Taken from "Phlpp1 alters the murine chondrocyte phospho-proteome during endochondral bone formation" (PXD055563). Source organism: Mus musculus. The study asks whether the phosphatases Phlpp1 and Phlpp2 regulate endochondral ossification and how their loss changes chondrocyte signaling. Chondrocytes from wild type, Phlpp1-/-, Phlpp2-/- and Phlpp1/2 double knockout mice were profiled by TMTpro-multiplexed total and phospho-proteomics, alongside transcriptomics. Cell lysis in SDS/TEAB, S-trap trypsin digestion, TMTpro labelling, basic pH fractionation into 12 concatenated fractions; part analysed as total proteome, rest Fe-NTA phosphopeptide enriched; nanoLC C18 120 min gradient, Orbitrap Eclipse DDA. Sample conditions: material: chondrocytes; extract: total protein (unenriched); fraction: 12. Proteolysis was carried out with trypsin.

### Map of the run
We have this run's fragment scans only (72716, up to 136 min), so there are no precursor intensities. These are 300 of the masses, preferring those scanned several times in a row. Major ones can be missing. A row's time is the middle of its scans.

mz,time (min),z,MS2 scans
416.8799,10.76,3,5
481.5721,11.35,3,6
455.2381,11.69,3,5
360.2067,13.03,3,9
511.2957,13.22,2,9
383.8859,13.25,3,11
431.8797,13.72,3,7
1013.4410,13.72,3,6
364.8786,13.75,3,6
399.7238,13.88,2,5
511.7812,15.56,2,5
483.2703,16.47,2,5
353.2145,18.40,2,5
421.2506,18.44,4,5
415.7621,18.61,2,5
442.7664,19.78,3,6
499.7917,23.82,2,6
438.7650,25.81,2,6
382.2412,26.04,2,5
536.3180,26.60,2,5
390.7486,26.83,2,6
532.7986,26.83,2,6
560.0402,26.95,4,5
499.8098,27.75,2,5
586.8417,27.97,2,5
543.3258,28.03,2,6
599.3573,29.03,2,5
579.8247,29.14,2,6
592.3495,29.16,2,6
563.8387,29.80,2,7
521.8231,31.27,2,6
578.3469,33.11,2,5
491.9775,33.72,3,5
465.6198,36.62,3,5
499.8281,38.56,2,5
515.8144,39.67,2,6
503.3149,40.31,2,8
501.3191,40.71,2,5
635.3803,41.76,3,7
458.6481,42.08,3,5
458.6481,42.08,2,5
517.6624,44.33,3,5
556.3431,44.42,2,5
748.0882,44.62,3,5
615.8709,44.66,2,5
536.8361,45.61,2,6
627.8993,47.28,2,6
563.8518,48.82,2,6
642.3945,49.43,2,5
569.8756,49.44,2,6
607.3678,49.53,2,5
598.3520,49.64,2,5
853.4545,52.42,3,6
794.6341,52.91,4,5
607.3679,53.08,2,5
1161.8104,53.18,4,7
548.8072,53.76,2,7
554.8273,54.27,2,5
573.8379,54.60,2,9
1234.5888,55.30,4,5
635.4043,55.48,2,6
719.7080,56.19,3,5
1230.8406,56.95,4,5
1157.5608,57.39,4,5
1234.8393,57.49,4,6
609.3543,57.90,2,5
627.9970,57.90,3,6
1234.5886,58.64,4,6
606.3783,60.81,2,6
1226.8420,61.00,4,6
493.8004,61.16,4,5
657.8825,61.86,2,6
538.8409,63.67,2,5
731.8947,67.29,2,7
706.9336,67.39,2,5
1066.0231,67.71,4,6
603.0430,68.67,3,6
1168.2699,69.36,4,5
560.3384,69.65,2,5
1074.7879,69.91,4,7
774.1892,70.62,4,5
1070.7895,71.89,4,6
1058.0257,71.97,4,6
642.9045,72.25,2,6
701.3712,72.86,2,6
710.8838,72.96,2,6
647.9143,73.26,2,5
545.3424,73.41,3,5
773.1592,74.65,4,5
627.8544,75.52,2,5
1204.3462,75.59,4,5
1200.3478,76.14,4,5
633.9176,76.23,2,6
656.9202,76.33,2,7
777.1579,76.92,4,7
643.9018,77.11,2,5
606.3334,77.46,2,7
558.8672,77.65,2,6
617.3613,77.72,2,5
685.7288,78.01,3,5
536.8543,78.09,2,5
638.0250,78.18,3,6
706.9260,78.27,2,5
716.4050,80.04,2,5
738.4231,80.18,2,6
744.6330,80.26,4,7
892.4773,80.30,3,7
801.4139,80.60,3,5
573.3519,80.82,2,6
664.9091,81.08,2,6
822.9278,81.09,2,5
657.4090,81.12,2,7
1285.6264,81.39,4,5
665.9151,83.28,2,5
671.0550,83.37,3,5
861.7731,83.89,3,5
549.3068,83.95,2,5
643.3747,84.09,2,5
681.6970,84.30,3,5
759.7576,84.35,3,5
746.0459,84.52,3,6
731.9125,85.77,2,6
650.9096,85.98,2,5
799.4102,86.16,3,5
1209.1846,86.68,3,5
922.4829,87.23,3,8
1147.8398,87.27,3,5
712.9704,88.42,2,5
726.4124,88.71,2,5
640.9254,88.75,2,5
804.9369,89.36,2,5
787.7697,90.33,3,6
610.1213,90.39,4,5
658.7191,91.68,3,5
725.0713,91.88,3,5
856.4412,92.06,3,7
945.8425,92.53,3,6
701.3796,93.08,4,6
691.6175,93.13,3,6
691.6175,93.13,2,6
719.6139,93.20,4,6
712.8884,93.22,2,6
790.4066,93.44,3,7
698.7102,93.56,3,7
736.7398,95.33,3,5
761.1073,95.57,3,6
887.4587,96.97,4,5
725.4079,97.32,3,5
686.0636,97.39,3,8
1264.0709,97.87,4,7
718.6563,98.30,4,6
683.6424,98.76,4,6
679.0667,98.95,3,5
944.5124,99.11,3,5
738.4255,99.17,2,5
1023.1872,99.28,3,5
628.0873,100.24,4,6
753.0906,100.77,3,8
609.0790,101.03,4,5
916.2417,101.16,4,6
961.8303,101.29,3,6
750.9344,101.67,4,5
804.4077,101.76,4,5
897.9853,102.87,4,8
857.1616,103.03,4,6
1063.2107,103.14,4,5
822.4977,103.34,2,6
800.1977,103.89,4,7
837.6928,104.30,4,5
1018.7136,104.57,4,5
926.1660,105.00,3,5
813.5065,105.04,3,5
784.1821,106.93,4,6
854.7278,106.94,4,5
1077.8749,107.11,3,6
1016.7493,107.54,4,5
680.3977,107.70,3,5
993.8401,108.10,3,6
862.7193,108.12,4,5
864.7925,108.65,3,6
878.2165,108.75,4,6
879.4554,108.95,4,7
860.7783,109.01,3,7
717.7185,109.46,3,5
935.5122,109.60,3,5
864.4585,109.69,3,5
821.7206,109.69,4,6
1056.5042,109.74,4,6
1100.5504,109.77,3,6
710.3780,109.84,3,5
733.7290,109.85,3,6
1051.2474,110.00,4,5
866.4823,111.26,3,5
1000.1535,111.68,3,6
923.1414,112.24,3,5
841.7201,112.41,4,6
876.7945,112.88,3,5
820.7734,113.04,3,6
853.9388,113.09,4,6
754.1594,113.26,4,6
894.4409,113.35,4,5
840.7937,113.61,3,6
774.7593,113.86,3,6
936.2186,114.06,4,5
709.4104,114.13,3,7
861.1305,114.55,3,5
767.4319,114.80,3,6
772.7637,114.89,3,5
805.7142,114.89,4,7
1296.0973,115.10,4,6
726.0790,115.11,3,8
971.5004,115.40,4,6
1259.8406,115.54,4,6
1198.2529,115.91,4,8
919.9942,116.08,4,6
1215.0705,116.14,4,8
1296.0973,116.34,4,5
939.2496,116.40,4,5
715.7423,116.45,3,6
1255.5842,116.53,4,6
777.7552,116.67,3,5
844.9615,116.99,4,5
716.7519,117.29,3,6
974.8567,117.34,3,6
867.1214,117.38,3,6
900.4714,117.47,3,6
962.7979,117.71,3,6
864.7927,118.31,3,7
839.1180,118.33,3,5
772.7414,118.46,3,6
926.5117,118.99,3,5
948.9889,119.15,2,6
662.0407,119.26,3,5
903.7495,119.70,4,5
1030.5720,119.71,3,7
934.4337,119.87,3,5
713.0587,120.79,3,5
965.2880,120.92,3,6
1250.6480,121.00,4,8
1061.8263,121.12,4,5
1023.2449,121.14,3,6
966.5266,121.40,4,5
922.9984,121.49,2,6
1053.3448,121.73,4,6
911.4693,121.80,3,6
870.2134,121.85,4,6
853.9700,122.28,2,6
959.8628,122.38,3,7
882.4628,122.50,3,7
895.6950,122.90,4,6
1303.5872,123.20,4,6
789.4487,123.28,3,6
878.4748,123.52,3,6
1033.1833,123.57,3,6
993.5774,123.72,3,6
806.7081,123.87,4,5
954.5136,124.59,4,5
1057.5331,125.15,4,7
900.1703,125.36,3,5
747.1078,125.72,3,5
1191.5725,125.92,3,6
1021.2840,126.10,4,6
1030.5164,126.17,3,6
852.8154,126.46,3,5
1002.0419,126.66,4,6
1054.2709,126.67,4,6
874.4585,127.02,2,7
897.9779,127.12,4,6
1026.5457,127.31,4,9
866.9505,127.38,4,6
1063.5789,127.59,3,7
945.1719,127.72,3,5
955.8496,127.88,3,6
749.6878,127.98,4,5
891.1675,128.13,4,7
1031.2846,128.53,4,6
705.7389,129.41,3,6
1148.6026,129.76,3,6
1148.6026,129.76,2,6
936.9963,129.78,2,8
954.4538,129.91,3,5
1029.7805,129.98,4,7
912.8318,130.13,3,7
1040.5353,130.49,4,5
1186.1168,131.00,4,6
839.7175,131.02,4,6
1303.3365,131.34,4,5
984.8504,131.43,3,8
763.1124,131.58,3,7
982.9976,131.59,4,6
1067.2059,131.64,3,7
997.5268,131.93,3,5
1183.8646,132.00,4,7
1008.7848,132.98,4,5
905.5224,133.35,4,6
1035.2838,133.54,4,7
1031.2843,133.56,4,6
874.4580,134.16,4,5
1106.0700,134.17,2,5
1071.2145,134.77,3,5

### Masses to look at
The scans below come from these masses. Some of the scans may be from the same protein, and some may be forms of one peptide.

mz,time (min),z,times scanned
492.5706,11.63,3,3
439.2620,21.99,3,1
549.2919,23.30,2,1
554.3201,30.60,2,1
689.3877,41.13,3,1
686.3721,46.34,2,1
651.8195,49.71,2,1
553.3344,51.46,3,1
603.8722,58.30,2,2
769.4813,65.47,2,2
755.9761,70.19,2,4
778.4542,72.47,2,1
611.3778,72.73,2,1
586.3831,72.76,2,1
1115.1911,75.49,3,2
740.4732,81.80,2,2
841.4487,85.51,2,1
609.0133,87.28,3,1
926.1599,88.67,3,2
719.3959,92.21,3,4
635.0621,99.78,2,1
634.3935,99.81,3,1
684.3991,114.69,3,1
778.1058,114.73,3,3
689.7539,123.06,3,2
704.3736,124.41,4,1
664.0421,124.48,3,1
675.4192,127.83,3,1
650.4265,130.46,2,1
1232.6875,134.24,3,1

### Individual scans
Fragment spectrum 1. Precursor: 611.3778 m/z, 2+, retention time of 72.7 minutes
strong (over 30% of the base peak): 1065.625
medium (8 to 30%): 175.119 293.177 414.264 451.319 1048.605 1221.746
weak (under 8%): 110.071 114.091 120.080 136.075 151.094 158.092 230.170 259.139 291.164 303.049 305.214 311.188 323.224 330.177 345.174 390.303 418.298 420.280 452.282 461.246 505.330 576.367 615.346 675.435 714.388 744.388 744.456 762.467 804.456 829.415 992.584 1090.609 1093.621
What each peak is:
y1: 175.119
y8: 804.456
b1: 418.298
b2: 505.330
b3: 576.367
b4: 675.435
b5: 762.467
y1-NH3: 158.092
y2-NH3: 259.139
y3-NH3: 330.177
b5-H2O: 744.456
a1: 390.303
parent: 1221.746
tag ion: 305.214
Call: [TMTpro]-ISAVSLATR
Chance of being right: 0.99
From: ATP-dependent RNA helicase DHX29 (Dhx29, Q6PGC1)

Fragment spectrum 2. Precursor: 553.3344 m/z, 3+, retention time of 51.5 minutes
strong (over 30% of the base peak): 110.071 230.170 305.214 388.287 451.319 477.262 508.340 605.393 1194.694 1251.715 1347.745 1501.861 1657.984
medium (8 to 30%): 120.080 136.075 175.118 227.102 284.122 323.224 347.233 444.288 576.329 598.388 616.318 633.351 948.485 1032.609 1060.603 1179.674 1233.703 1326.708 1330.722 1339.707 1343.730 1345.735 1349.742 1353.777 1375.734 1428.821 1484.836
What each peak is:
y1: 451.319
y2: 598.388
b7: 1060.603
y8-H2O: 1179.674
a7: 1032.609
parent: 1657.984
Imm-F: 120.080
tag ion: 305.214
Call: [TMTpro]-RPTVSSQFK[TMTpro]
Chance of being right: 0.90
From: Unconventional myosin-X (Myo10, F8VQB6)

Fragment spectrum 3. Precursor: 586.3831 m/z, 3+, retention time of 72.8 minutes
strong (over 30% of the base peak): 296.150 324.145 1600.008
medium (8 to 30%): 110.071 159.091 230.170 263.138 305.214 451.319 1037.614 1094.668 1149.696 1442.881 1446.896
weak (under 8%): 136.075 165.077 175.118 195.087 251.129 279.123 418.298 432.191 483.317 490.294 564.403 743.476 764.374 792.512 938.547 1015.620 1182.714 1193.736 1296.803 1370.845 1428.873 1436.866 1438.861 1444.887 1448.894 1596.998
What each peak is:
y1: 451.319
y2: 564.403
y4: 792.512
b1: 418.298
b3++: 483.317
b4: 1094.668
b5: 1193.736
tag ion: 305.214
Call: [TMTpro]-LK[TMTpro]DEVLK[TMTpro]
Chance of being right: 0.90
From: Dynactin subunit 1 (Dctn1, O08788) (or a close relative)

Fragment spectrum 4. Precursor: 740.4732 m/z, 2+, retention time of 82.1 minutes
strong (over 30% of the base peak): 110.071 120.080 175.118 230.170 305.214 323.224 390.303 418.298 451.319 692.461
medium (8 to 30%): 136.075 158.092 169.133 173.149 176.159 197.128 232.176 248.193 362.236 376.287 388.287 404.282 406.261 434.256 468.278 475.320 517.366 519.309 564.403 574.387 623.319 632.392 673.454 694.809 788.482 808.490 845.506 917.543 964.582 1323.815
What each peak is:
y1: 451.319
y2: 564.403
y4: 692.461
b1: 418.298
b2: 517.366
b3: 574.387
b4: 673.454
b5: 788.482
b6: 845.506
a1: 390.303
tag ion: 305.214
Call: [TMTpro]-IVGVDGAIK[TMTpro]
Chance of being right: 0.99
From: E3 ubiquitin-protein ligase HECTD1 (Hectd1, Q69ZR2)

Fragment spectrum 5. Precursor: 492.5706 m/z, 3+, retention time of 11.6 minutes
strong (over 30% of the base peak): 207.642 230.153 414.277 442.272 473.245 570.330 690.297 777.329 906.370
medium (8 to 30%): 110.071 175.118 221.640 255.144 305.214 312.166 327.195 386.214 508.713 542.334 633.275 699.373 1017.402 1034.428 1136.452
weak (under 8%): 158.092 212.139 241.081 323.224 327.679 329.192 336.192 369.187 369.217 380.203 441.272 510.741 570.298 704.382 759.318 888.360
What each peak is:
y1: 175.118
y3: 329.192
y4: 386.214
y5: 473.245
y6: 633.275
y7: 690.297
y8: 777.329
y9: 906.370
y10: 1034.428
b1: 442.272
b1++: 221.640
b2: 570.330
b3: 699.373
y1-NH3: 158.092
y2-NH3: 255.144
y3-NH3: 312.166
y4-NH3: 369.187
y8-H2O: 759.318
y9-H2O: 888.360
y10-NH3: 1017.402
y10-H2O++: 508.713
a1: 414.277
a2: 542.334
Imm-H: 110.071
tag ion: 305.214
Call: [TMTpro]-HQESGC[Carbamidomethyl]SGGPR
Chance of being right: 0.99
From: Zinc finger protein SNAI1 (Snai1, Q02085)

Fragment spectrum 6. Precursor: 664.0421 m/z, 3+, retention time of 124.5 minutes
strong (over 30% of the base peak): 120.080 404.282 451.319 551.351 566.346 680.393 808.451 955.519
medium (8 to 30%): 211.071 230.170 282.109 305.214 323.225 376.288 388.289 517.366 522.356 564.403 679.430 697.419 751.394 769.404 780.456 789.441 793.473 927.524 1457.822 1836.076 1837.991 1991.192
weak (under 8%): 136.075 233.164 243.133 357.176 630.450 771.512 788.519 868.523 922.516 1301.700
What each peak is:
y1: 451.319
y2: 566.346
y3: 679.430
y4: 793.473
y5: 922.516
b1: 404.282
b2: 551.351
b3: 680.393
b4: 808.451
b5: 955.519
a1: 376.288
a4: 780.456
a5: 927.524
int. LE: 243.133
int. LEN: 357.176
Imm-F: 120.080
tag ion: 305.214
Call: [TMTpro]-VFEQFLENLDK[TMTpro]
Chance of being right: 0.99
From: DNA primase small subunit (Prim1, P20664)

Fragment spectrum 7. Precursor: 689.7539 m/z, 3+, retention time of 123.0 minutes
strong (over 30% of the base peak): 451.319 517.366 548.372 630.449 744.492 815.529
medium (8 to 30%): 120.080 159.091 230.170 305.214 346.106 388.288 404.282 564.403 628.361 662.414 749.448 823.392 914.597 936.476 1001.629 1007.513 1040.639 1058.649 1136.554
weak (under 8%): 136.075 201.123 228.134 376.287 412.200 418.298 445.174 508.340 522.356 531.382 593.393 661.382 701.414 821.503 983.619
What each peak is:
y1: 451.319
y2: 548.372
y3: 662.414
y4: 749.448
b1: 404.282
b2: 517.366
b3: 630.449
b4: 744.492
b5: 815.529
b6: 914.597
b7: 1001.629
b8: 1058.649
b7-H2O: 983.619
b8-H2O: 1040.639
a1: 376.287
int. LS: 201.123
int. LN: 228.134
Imm-F: 120.080
tag ion: 305.214
Call: [TMTpro]-VILNAVSGFLSNPK[TMTpro]
Chance of being right: 0.99
From: Torsin-1A (Tor1a, Q9ER39)

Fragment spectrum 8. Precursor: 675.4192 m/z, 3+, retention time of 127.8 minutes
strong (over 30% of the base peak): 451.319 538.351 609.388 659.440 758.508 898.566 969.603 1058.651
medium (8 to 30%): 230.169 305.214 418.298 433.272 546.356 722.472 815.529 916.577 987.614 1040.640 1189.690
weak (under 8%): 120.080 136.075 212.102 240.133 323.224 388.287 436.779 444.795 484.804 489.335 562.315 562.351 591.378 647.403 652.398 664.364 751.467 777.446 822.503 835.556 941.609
What each peak is:
y1: 451.319
y2: 538.351
y3: 609.388
y4: 722.472
y5: 835.556
b1: 418.298
b2: 546.356
b3: 659.440
b4: 758.508
b5: 815.529
b6: 916.577
b7: 987.614
b8: 1058.651
b9: 1189.690
y3-H2O: 591.378
b6-H2O: 898.566
b7-H2O: 969.603
b8-H2O: 1040.640
tag ion: 305.214
Call: [TMTpro]-LQLVGTAAMLLASK[TMTpro]
Chance of being right: 0.99
From: Cyclin-A2 (Ccna2, P51943)

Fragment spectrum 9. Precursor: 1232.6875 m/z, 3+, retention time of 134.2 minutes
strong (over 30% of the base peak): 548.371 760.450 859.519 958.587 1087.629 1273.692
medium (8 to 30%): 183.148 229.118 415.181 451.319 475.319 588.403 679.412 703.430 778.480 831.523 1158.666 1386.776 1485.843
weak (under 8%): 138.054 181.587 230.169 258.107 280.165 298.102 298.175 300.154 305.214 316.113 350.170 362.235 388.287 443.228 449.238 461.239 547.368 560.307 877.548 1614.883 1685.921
What each peak is:
y1: 451.319
y2: 548.371
y3: 679.412
y4: 778.480
y5: 877.548
b1: 362.235
b2: 475.319
b3: 588.403
b4: 703.430
b5: 760.450
b6: 859.519
b7: 958.587
b8: 1087.629
b9: 1158.666
b10: 1273.692
b11: 1386.776
b12: 1485.843
b13: 1614.883
b14: 1685.921
a6: 831.523
int. ID: 229.118
int. QE: 258.107
int. PIS-H2O: 280.165
int. EAD-H2O: 298.102
int. PIS: 298.175
int. VEA: 300.154
int. EAD: 316.113
int. SYV: 350.170
int. VEAD: 415.181
int. SYVV: 449.238
int. PISY: 461.239
int. PISYV: 560.307
tag ion: 305.214
Call: [TMTpro]-GLIDGVVEADLVEALQEFGPISYVVVMPK[TMTpro]
Chance of being right: 0.99
From: Heterogeneous nuclear ribonucleoprotein L (Hnrnpl, Q8R081)

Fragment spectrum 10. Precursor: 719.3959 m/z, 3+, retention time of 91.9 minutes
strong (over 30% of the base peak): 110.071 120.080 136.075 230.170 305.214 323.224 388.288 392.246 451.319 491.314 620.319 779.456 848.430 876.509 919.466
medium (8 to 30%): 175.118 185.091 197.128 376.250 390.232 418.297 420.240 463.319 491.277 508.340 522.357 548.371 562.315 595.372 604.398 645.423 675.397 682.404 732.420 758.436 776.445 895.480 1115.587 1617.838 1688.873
What each peak is:
y1: 451.319
y2: 508.340
y3: 595.372
y4: 682.404
y5: 779.456
y5++: 390.232
y6: 876.509
b1: 376.250
b2: 491.277
b3: 620.319
b5: 848.430
b6: 919.466
y2-NH3: 491.314
b8-H2O: 1115.587
int. PS: 185.091
Imm-F: 120.080
tag ion: 305.214
Call: [TMTpro]-ADEVEALTFPPSSGK[TMTpro]
Chance of being right: 0.99
From: Striatin (Strn, O55106)

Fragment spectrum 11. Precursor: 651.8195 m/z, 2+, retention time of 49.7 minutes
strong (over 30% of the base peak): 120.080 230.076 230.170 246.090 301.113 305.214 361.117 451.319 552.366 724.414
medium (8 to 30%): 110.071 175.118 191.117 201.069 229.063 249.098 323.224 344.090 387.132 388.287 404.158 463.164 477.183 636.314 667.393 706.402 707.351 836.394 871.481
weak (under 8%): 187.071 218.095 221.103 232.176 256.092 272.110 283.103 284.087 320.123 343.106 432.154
What each peak is:
y1: 451.319
y2: 552.366
y3: 667.393
y4: 724.414
y5: 871.481
b2: 246.090
b3: 361.117
b4: 432.154
y4-H2O: 706.402
b2-NH3: 229.063
b3-H2O: 343.106
b3-NH3: 344.090
a2: 218.095
a4: 404.158
int. DA: 187.071
int. ND: 230.076
int. NDA: 301.113
int. FGD: 320.123
Imm-F: 120.080
tag ion: 305.214
Call: MNDAFGDTK[TMTpro]
Chance of being right: 0.99
From: Transcription intermediary factor 1-beta (Trim28, Q62318)

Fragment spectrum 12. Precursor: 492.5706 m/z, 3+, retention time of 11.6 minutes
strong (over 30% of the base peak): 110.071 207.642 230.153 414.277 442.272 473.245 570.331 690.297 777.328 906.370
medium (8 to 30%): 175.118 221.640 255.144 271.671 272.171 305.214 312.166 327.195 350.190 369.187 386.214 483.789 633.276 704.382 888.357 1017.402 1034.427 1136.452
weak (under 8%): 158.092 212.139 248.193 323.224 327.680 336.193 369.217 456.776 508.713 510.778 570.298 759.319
Same precursor as scan 5 and at about the same time. Recurring here: scan 5's y1, y4, y5, y6, y7, y8, y9 and y10.
What each peak is:
y1: 175.118
y2: 272.171
y4: 386.214
y5: 473.245
y6: 633.276
y7: 690.297
y8: 777.328
y9: 906.370
y10: 1034.427
b1: 442.272
b1++: 221.640
b2: 570.331
b3++: 350.190
y1-NH3: 158.092
y2-NH3: 255.144
y3-NH3: 312.166
y4-NH3: 369.187
y8-H2O: 759.319
y9-H2O: 888.357
y10-NH3: 1017.402
y10-H2O++: 508.713
a1: 414.277
Imm-H: 110.071
tag ion: 305.214
Call: [TMTpro]-HQESGC[Carbamidomethyl]SGGPR
Chance of being right: 0.99
From: Zinc finger protein SNAI1 (Snai1, Q02085)

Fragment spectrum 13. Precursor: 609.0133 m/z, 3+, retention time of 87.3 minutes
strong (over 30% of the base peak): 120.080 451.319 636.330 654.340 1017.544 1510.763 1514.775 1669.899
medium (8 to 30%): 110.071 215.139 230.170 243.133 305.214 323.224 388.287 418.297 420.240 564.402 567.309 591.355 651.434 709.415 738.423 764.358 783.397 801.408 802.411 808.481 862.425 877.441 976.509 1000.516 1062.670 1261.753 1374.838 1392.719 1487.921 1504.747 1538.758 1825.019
What each peak is:
y1: 451.319
y4: 709.415
y5: 808.481
b5: 1017.544
b2-NH3: 591.355
b3-NH3: 738.423
b5-NH3: 1000.516
parent: 1825.019
Imm-F: 120.080
tag ion: 305.214
Call: [TMTpro]-RFFFDVGSNK[TMTpro]
Chance of being right: 0.90
From: Transcriptional activator protein Pur-alpha (Pura, P42669)

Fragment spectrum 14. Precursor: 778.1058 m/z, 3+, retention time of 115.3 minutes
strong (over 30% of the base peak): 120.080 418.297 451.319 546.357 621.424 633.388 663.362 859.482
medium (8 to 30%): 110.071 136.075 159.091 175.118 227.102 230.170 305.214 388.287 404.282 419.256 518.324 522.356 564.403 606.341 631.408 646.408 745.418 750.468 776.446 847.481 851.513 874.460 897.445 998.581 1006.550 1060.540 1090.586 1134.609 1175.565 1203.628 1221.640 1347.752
What each peak is:
y1: 451.319
y2: 564.403
y3: 621.424
y4: 750.468
y5: 851.513
y6: 998.581
b1: 418.297
b2: 546.357
b3: 633.388
b5: 859.482
b6: 1006.550
b7: 1134.609
b8: 1221.640
b8-H2O: 1203.628
int. PE: 227.102
Imm-F: 120.080
tag ion: 305.214
Call: [TMTpro]-LQSPEFQSLFTEGLK[TMTpro]
Chance of being right: 0.99
From: CCA tRNA nucleotidyltransferase 1, mitochondrial (Trnt1, Q8K1J6)

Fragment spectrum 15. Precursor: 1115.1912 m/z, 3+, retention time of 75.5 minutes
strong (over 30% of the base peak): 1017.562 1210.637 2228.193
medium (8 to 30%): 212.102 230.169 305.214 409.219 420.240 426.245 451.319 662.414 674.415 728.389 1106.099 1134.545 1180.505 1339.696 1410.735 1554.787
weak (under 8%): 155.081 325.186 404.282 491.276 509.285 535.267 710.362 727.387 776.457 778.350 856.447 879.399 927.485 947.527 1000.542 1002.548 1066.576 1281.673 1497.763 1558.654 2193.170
What each peak is:
y1: 451.319
y3: 662.414
y4: 776.457
y7: 1017.562
y7++: 509.285
b1: 420.240
b2: 535.267
b4: 778.350
b5: 879.399
b7: 1180.505
b10: 1558.654
y7-NH3: 1000.542
int. PNL: 325.186
tag ion: 305.214
Call: [TMTpro]-N[Deamidated]DQDTWDYTNPNLSGQGDPGSNPNK[TMTpro]
Chance of being right: 0.90
From: Heterogeneous nuclear ribonucleoprotein L (Hnrnpl, Q8R081)

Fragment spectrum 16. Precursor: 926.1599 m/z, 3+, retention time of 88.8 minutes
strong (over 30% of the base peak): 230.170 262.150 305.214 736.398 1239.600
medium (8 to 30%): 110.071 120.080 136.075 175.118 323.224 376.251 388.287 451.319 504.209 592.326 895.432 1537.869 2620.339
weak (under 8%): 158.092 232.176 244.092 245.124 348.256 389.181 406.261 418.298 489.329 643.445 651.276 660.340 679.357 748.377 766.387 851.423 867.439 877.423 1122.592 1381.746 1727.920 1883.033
What each peak is:
y1: 175.118
y2: 262.150
y6: 736.398
y7: 851.423
y10: 1239.600
b1: 376.251
b3: 592.326
b4: 679.357
b5: 766.387
b6: 895.432
b9: 1537.869
y1-NH3: 158.092
y2-NH3: 245.124
b5-H2O: 748.377
b6-H2O: 877.423
a1: 348.256
a6: 867.439
int. QD: 244.092
int. PYQ: 389.181
int. PYQD: 504.209
int. PLK[TMTpro]: 643.445
int. PYQDF: 651.276
Imm-F: 120.080
Imm-Y: 136.075
tag ion: 305.214
Call: [TMTpro]-ATDSSEPLK[TMTpro]PYQDFVIDSR
Chance of being right: 0.99
From: CCA tRNA nucleotidyltransferase 1, mitochondrial (Trnt1, Q8K1J6)

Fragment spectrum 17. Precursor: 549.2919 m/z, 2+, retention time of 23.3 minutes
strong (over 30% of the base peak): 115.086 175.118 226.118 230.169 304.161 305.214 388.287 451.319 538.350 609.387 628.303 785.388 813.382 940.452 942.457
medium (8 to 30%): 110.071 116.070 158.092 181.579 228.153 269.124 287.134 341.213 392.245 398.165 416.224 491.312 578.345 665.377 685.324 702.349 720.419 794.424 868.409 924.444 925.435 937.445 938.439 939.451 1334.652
What each peak is:
y1: 175.118
y2: 304.161
b1: 392.245
b2: 491.312
b3: 578.345
b4: 665.377
b5: 794.424
y1-NH3: 158.092
y2-NH3: 287.134
tag ion: 305.214
Call: [TMTpro]-SVSSEER
Chance of being right: 0.85
Close rivals: something unlisted, 0.15
From: DBF4-type zinc finger-containing protein 2 homolog (Zdbf2, Q5SS00)

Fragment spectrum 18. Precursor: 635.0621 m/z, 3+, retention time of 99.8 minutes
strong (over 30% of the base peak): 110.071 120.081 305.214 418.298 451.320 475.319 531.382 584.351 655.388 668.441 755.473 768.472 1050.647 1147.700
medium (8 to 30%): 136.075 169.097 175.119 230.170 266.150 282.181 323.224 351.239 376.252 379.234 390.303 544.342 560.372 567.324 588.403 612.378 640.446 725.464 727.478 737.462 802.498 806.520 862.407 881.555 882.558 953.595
What each peak is:
y1: 175.119
y5: 584.351
y6: 655.388
y7: 768.472
y8: 881.555
b1: 418.298
b2: 531.382
b3: 668.441
b4: 755.473
y5-NH3: 567.324
b4-H2O: 737.462
a1: 390.303
a3: 640.446
a4: 727.478
int. PA: 169.097
int. PPA: 266.150
int. PAL: 282.181
int. PPAL: 379.234
Imm-H: 110.071
tag ion: 305.214
y8 M+1: 882.558
Call: [TMTpro]-LLHSPPALLAPLAQR isolated at M+2
Chance of being right: 0.99
From: Adhesion G-protein coupled receptor G2 (Adgrg2, Q8CJ12)

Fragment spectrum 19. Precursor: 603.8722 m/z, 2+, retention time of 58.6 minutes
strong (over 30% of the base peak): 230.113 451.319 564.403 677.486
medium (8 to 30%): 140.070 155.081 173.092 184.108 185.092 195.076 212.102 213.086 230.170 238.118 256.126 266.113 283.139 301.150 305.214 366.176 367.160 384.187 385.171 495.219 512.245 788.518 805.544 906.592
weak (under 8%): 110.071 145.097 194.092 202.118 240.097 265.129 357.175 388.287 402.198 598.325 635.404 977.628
What each peak is:
y1: 451.319
y2: 564.403
y3: 677.486
y4: 805.544
y5: 906.592
y6: 977.628
b2: 230.113
b3: 301.150
b4: 402.198
y4-NH3: 788.518
b2-H2O: 212.102
b2-NH3: 213.086
b3-H2O: 283.139
b4-H2O: 384.187
b4-NH3: 385.171
b5-H2O: 512.245
a2: 202.118
int. TA-CO: 145.097
int. TA-H2O: 155.081
int. TA: 173.092
tag ion: 305.214
Call: QTATQLLK[TMTpro]
Chance of being right: 0.99
From: Large ribosomal subunit protein eL8 (Rpl7a, P12970)

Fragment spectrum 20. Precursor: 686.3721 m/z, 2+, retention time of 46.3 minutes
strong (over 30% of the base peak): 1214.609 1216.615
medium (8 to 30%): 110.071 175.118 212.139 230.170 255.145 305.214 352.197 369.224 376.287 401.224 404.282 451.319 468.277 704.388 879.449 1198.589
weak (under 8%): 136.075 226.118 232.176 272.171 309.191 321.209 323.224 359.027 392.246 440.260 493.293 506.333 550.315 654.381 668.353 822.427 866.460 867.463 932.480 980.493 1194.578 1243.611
What each peak is:
y1: 175.118
y2: 272.171
y3: 369.224
y4: 440.260
y6: 668.353
y8: 822.427
y9: 879.449
y10: 980.493
b1: 392.246
b2: 493.293
b3: 550.315
b5: 704.388
b7: 932.480
y2-NH3: 255.145
y3-NH3: 352.197
tag ion: 305.214
Call: [TMTpro]-STGPGPMAPPR
Chance of being right: 0.99
From: Transcription intermediary factor 1-beta (Trim28, Q62318)

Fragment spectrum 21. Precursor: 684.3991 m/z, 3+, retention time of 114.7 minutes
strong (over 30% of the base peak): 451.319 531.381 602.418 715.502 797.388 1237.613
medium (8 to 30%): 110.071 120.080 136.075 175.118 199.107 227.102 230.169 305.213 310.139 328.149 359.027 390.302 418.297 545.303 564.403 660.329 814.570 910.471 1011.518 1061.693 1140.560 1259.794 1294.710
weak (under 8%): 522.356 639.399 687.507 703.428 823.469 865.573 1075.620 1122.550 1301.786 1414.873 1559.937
What each peak is:
y1: 175.118
y4: 545.303
y5: 660.329
y6: 797.388
y7: 910.471
y8: 1011.518
y9: 1140.560
y10: 1237.613
b1: 418.297
b2: 531.381
b3: 602.418
b4: 715.502
b5: 814.570
y9-H2O: 1122.550
a1: 390.302
a4: 687.507
int. PE-CO: 199.107
int. PE: 227.102
int. PET-H2O: 310.139
int. PET: 328.149
Imm-H: 110.071
tag ion: 305.213
Call: [TMTpro]-ILALVPETIHDELQR
Chance of being right: 0.99
From: DNA primase small subunit (Prim1, P20664)

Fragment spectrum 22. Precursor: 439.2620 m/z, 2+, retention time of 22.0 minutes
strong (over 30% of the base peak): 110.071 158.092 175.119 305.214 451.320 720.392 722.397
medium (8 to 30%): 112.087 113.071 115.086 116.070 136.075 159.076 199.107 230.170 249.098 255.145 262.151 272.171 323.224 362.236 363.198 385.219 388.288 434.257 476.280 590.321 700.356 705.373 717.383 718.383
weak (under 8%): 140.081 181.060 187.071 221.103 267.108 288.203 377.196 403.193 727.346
What each peak is: no ion series assigned
Call: unknown

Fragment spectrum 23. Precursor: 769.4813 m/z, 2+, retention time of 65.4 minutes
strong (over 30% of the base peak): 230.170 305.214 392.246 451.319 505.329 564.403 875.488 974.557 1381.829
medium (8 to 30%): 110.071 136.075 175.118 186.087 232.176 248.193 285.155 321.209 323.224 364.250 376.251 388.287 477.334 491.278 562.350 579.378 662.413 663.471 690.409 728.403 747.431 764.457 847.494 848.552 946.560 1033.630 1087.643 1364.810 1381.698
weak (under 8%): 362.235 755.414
What each peak is:
y1: 451.319
y2: 564.403
y3: 663.471
y5: 848.552
y7: 1033.630
b1: 392.246
b2: 505.329
b3: 562.350
b4: 690.409
b5: 747.431
b6: 875.488
b7: 974.557
b8: 1087.643
a1: 364.250
a2: 477.334
a4: 662.413
a6: 847.494
a7: 946.560
int. GQ: 186.087
int. GQV: 285.155
tag ion: 305.214
Call: [TMTpro]-SLGQGQVIK[TMTpro]
Chance of being right: 0.99
From: Peptidyl-prolyl cis-trans isomerase FKBP5 (Fkbp5, Q64378)

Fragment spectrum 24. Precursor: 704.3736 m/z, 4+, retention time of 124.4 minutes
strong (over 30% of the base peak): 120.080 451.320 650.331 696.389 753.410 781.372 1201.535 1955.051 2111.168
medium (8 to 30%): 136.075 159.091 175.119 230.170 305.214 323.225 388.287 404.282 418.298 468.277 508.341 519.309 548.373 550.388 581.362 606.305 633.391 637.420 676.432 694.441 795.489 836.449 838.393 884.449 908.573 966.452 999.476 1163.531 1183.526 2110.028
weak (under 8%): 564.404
What each peak is:
y1: 451.320
y2: 550.388
y3: 637.420
y4: 694.441
y5: 795.489
y6: 908.573
b1: 468.277
b2: 581.362
b3: 696.389
b4: 753.410
b5: 884.449
b6: 999.476
b8: 1201.535
y4-H2O: 676.432
b8-H2O: 1183.526
Imm-F: 120.080
Imm-Y: 136.075
tag ion: 305.214
Call: [TMTpro]-YLDGMDSDFTSVTGLLTGSVK[TMTpro]
Chance of being right: 0.99
From: BET1-like protein (Bet1l, O35153)

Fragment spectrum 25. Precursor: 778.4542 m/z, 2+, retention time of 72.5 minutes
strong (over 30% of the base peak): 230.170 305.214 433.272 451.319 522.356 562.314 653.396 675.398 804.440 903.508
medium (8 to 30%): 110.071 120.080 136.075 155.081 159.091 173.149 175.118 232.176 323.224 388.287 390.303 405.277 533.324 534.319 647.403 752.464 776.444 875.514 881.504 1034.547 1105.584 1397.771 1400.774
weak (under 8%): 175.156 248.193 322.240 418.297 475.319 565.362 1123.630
What each peak is:
y1: 451.319
y2: 522.356
y3: 653.396
y4: 752.464
y5: 881.504
y7: 1123.630
b1: 433.272
b2: 562.314
b3: 675.398
b4: 804.440
b5: 903.508
b6: 1034.547
b7: 1105.584
a1: 405.277
a2: 534.319
a3: 647.403
a4: 776.444
a5: 875.514
tag ion: 305.214
Call: [TMTpro]-QEIEVMAK[TMTpro]
Chance of being right: 0.99
From: CAAX prenyl protease 1 homolog (Zmpste24, Q80W54)

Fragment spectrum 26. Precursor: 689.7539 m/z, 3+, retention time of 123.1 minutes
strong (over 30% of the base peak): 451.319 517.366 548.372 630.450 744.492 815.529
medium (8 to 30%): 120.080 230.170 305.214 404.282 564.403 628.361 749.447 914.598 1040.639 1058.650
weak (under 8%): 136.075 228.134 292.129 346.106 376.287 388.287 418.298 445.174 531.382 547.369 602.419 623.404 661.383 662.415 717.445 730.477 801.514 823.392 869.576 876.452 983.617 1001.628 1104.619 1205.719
The same precursor as scan 7 and at about the same time. Shared peaks include scan 7's b5, b6, b7, b8, y1, y2, y3 and y4.
What each peak is:
y1: 451.319
y2: 548.372
y3: 662.415
y4: 749.447
b1: 404.282
b2: 517.366
b3: 630.450
b4: 744.492
b5: 815.529
b6: 914.598
b7: 1001.628
b8: 1058.650
b9: 1205.719
b7-H2O: 983.617
b8-H2O: 1040.639
a1: 376.287
int. LN: 228.134
int. SGF: 292.129
Imm-F: 120.080
tag ion: 305.214
Call: [TMTpro]-VILNAVSGFLSNPK[TMTpro]
Chance of being right: 0.99
From: Torsin-1A (Tor1a, Q9ER39)

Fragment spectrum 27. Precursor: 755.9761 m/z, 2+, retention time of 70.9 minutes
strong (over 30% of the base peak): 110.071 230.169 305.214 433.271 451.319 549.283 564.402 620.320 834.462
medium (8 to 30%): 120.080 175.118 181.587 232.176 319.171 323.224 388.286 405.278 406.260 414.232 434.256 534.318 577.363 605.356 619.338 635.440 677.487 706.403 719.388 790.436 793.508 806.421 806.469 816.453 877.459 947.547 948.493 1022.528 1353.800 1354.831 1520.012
Against scan 19, this peptide measures about 304.21 Da heavier. Shared peaks include scan 19's y1, y2 and y3. Shifted by that mass: scan 19's b2 to 534.318, b3 to 605.356, b4 to 706.403.
What each peak is:
y1: 451.319
y2: 564.402
y3: 677.487
b1: 433.271
b2: 534.318
b3: 605.356
b4: 706.403
b5: 834.462
b6: 947.547
b5-H2O: 816.453
a1: 405.278
a3: 577.363
a5: 806.469
int. ATQL: 414.232
tag ion: 305.214
Call: [TMTpro]-QTATQLLK[TMTpro]
Chance of being right: 0.99
From: Large ribosomal subunit protein eL8 (Rpl7a, P12970)

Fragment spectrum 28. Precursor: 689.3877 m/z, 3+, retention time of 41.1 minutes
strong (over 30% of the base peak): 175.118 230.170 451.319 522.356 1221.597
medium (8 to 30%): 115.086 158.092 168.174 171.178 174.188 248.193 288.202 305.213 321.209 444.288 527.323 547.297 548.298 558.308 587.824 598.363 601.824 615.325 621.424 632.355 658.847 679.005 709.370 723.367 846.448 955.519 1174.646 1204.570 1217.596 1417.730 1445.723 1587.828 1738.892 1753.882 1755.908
What each peak is:
y1: 451.319
y2: 522.356
y3: 621.424
b8++: 558.308
b9++: 601.824
b10++: 658.847
b11: 1445.723
b11++: 723.367
y13-H2O: 1587.828
b3-NH3: 598.363
a11: 1417.730
tag ion: 305.213
Call: [TMTpro]-RPGVTGENSNEVAK[TMTpro]
Chance of being right: 0.90
From: Pogo transposable element with ZNF domain (Pogz, Q8BZH4)

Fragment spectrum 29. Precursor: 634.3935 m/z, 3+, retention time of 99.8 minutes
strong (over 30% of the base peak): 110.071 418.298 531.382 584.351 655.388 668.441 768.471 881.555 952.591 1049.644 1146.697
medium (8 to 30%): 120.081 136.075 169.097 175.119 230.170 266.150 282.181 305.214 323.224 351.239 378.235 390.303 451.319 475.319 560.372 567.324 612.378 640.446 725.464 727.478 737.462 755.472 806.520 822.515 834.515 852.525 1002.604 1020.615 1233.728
What each peak is:
y1: 175.119
y5: 584.351
y6: 655.388
y7: 768.471
y8: 881.555
y9: 952.591
y10: 1049.644
y11: 1146.697
y12: 1233.728
b1: 418.298
b2: 531.382
b3: 668.441
b4: 755.472
b4++: 378.235
b5: 852.525
b7: 1020.615
y5-NH3: 567.324
b4-H2O: 737.462
b5-H2O: 834.515
b7-H2O: 1002.604
a1: 390.303
a3: 640.446
a4: 727.478
int. PA: 169.097
int. PPA: 266.150
int. PAL: 282.181
Imm-H: 110.071
tag ion: 305.214
Call: [TMTpro]-LLHSPPALLAPLAQR
Chance of being right: 0.99
From: Adhesion G-protein coupled receptor G2 (Adgrg2, Q8CJ12)

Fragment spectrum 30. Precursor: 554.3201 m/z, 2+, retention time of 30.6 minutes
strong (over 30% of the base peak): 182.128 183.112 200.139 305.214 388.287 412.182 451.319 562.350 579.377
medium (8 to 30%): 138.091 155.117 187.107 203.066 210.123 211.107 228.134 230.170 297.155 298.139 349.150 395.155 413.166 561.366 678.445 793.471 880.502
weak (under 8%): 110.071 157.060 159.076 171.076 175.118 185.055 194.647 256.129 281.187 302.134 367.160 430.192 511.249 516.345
What each peak is:
y1: 451.319
y2: 579.377
y3: 678.445
y4: 793.471
y5: 880.502
b2: 228.134
b4: 430.192
y2-H2O: 561.366
y2-NH3: 562.350
b2-H2O: 210.123
b2-NH3: 211.107
b3-H2O: 297.155
b3-NH3: 298.139
b4-H2O: 412.182
b4-NH3: 413.166
b5-H2O: 511.249
a2: 200.139
int. SD-H2O: 185.055
int. VS: 187.107
int. SD: 203.066
int. VSD: 302.134
tag ion: 305.214
Call: QVSDVQK[TMTpro]
Chance of being right: 0.99
From: Transcription intermediary factor 1-beta (Trim28, Q62318)

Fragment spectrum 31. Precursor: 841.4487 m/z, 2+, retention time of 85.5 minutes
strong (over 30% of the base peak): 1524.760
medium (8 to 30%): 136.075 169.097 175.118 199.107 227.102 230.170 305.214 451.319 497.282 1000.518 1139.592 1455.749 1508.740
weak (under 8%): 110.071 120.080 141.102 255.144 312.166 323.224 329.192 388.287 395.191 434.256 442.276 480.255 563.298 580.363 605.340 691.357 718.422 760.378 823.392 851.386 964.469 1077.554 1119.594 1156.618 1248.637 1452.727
What each peak is:
y1: 175.118
y3: 329.192
y4: 442.276
y5: 605.340
y6: 718.422
y9: 1119.594
y10: 1248.637
b1: 434.256
b2: 563.298
b3: 691.357
b4: 851.386
b5: 964.469
b6: 1077.554
y2-NH3: 255.144
y3-NH3: 312.166
a4: 823.392
Imm-Y: 136.075
tag ion: 305.214
Call: [TMTpro]-EEQC[Carbamidomethyl]ILYLGPR
Chance of being right: 0.99
From: Peptidyl-prolyl cis-trans isomerase FKBP5 (Fkbp5, Q64378)

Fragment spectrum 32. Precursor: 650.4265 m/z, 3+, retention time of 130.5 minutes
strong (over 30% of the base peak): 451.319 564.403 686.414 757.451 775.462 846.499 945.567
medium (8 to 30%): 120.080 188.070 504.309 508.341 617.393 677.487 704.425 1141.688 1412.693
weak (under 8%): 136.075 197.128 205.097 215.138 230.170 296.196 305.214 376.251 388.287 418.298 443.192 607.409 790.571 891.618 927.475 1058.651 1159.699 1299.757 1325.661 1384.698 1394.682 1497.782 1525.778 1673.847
What each peak is:
y1: 451.319
y2: 564.403
y3: 677.487
y4: 790.571
y5: 891.618
b1: 376.251
b2: 504.309
b3: 617.393
b4: 704.425
b5: 775.462
b6: 846.499
b7: 945.567
b8: 1058.651
b9: 1159.699
b4-H2O: 686.414
b5-H2O: 757.451
b9-H2O: 1141.688
int. LT-H2O: 197.128
int. LT: 215.138
tag ion: 305.214
Call: [TMTpro]-AQLSAAVLTLLIK[TMTpro]
Chance of being right: 0.99
From: Lon protease homolog, mitochondrial (Lonp1, Q8CGK3)

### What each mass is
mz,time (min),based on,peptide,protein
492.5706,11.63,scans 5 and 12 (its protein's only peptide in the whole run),[TMTpro]-HQESGC[Carbamidomethyl]SGGPR,Snai1 (rests on one peptide)
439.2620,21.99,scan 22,unknown,-
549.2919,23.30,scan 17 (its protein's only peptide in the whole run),[TMTpro]-SVSSEER,Zdbf2 (rests on one peptide)
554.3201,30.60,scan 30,QVSDVQK[TMTpro],Trim28
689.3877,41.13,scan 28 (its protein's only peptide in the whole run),[TMTpro]-RPGVTGENSNEVAK[TMTpro],Pogz (rests on one peptide)
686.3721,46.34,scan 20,[TMTpro]-STGPGPMAPPR,Trim28
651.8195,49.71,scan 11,MNDAFGDTK[TMTpro],Trim28
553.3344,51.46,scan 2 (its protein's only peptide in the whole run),[TMTpro]-RPTVSSQFK[TMTpro],Myo10 (rests on one peptide)
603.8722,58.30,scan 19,QTATQLLK[TMTpro],Rpl7a
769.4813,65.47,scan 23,[TMTpro]-SLGQGQVIK[TMTpro],Fkbp5
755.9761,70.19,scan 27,[TMTpro]-QTATQLLK[TMTpro],Rpl7a
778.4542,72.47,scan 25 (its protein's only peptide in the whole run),[TMTpro]-QEIEVMAK[TMTpro],Zmpste24 (rests on one peptide)
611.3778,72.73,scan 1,[TMTpro]-ISAVSLATR,Dhx29
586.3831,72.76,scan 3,[TMTpro]-LK[TMTpro]DEVLK[TMTpro],Dctn1 (or a close relative)
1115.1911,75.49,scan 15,[TMTpro]-N[Deamidated]DQDTWDYTNPNLSGQGDPGSNPNK[TMTpro],Hnrnpl
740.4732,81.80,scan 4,[TMTpro]-IVGVDGAIK[TMTpro],Hectd1
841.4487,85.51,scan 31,[TMTpro]-EEQC[Carbamidomethyl]ILYLGPR,Fkbp5
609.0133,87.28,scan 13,[TMTpro]-RFFFDVGSNK[TMTpro],Pura
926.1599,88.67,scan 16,[TMTpro]-ATDSSEPLK[TMTpro]PYQDFVIDSR,Trnt1
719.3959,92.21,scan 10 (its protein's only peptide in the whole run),[TMTpro]-ADEVEALTFPPSSGK[TMTpro],Strn (rests on one peptide)
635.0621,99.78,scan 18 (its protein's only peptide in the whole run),[TMTpro]-LLHSPPALLAPLAQR isolated at M+2,Adgrg2 (rests on one peptide)
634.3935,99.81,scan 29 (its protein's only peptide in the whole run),[TMTpro]-LLHSPPALLAPLAQR,Adgrg2 (rests on one peptide)
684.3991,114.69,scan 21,[TMTpro]-ILALVPETIHDELQR,Prim1
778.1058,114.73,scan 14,[TMTpro]-LQSPEFQSLFTEGLK[TMTpro],Trnt1
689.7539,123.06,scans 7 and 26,[TMTpro]-VILNAVSGFLSNPK[TMTpro],Tor1a
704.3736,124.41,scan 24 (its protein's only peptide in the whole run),[TMTpro]-YLDGMDSDFTSVTGLLTGSVK[TMTpro],Bet1l (rests on one peptide)
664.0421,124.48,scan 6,[TMTpro]-VFEQFLENLDK[TMTpro],Prim1
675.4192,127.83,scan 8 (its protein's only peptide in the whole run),[TMTpro]-LQLVGTAAMLLASK[TMTpro],Ccna2 (rests on one peptide)
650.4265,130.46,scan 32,[TMTpro]-AQLSAAVLTLLIK[TMTpro],Lonp1
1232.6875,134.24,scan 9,[TMTpro]-GLIDGVVEADLVEALQEFGPISYVVVMPK[TMTpro],Hnrnpl

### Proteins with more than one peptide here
- Scans 6 and 21: 2 peptides of DNA primase small subunit (Prim1, P20664). These scans cover residues 243-257 and 391-401 of its 417 residues.
- Scans 9 and 15: 2 peptides of Heterogeneous nuclear ribonucleoprotein L (Hnrnpl, Q8R081). These scans cover residues 105-133 and 275-299 of its 586 residues.
- Scans 11, 20 and 30: 3 peptides of Transcription intermediary factor 1-beta (Trim28, Q62318). These scans cover residues 284-290, 418-428 and 796-804 of its 834 residues.
- Scans 14 and 16: 2 peptides of CCA tRNA nucleotidyltransferase 1, mitochondrial (Trnt1, Q8K1J6). These scans cover residues 32-46 and 336-354 of its 434 residues.
- Scans 23 and 31: 2 peptides of Peptidyl-prolyl cis-trans isomerase FKBP5 (Fkbp5, Q64378). These scans cover residues 80-88 and 212-222 of its 456 residues.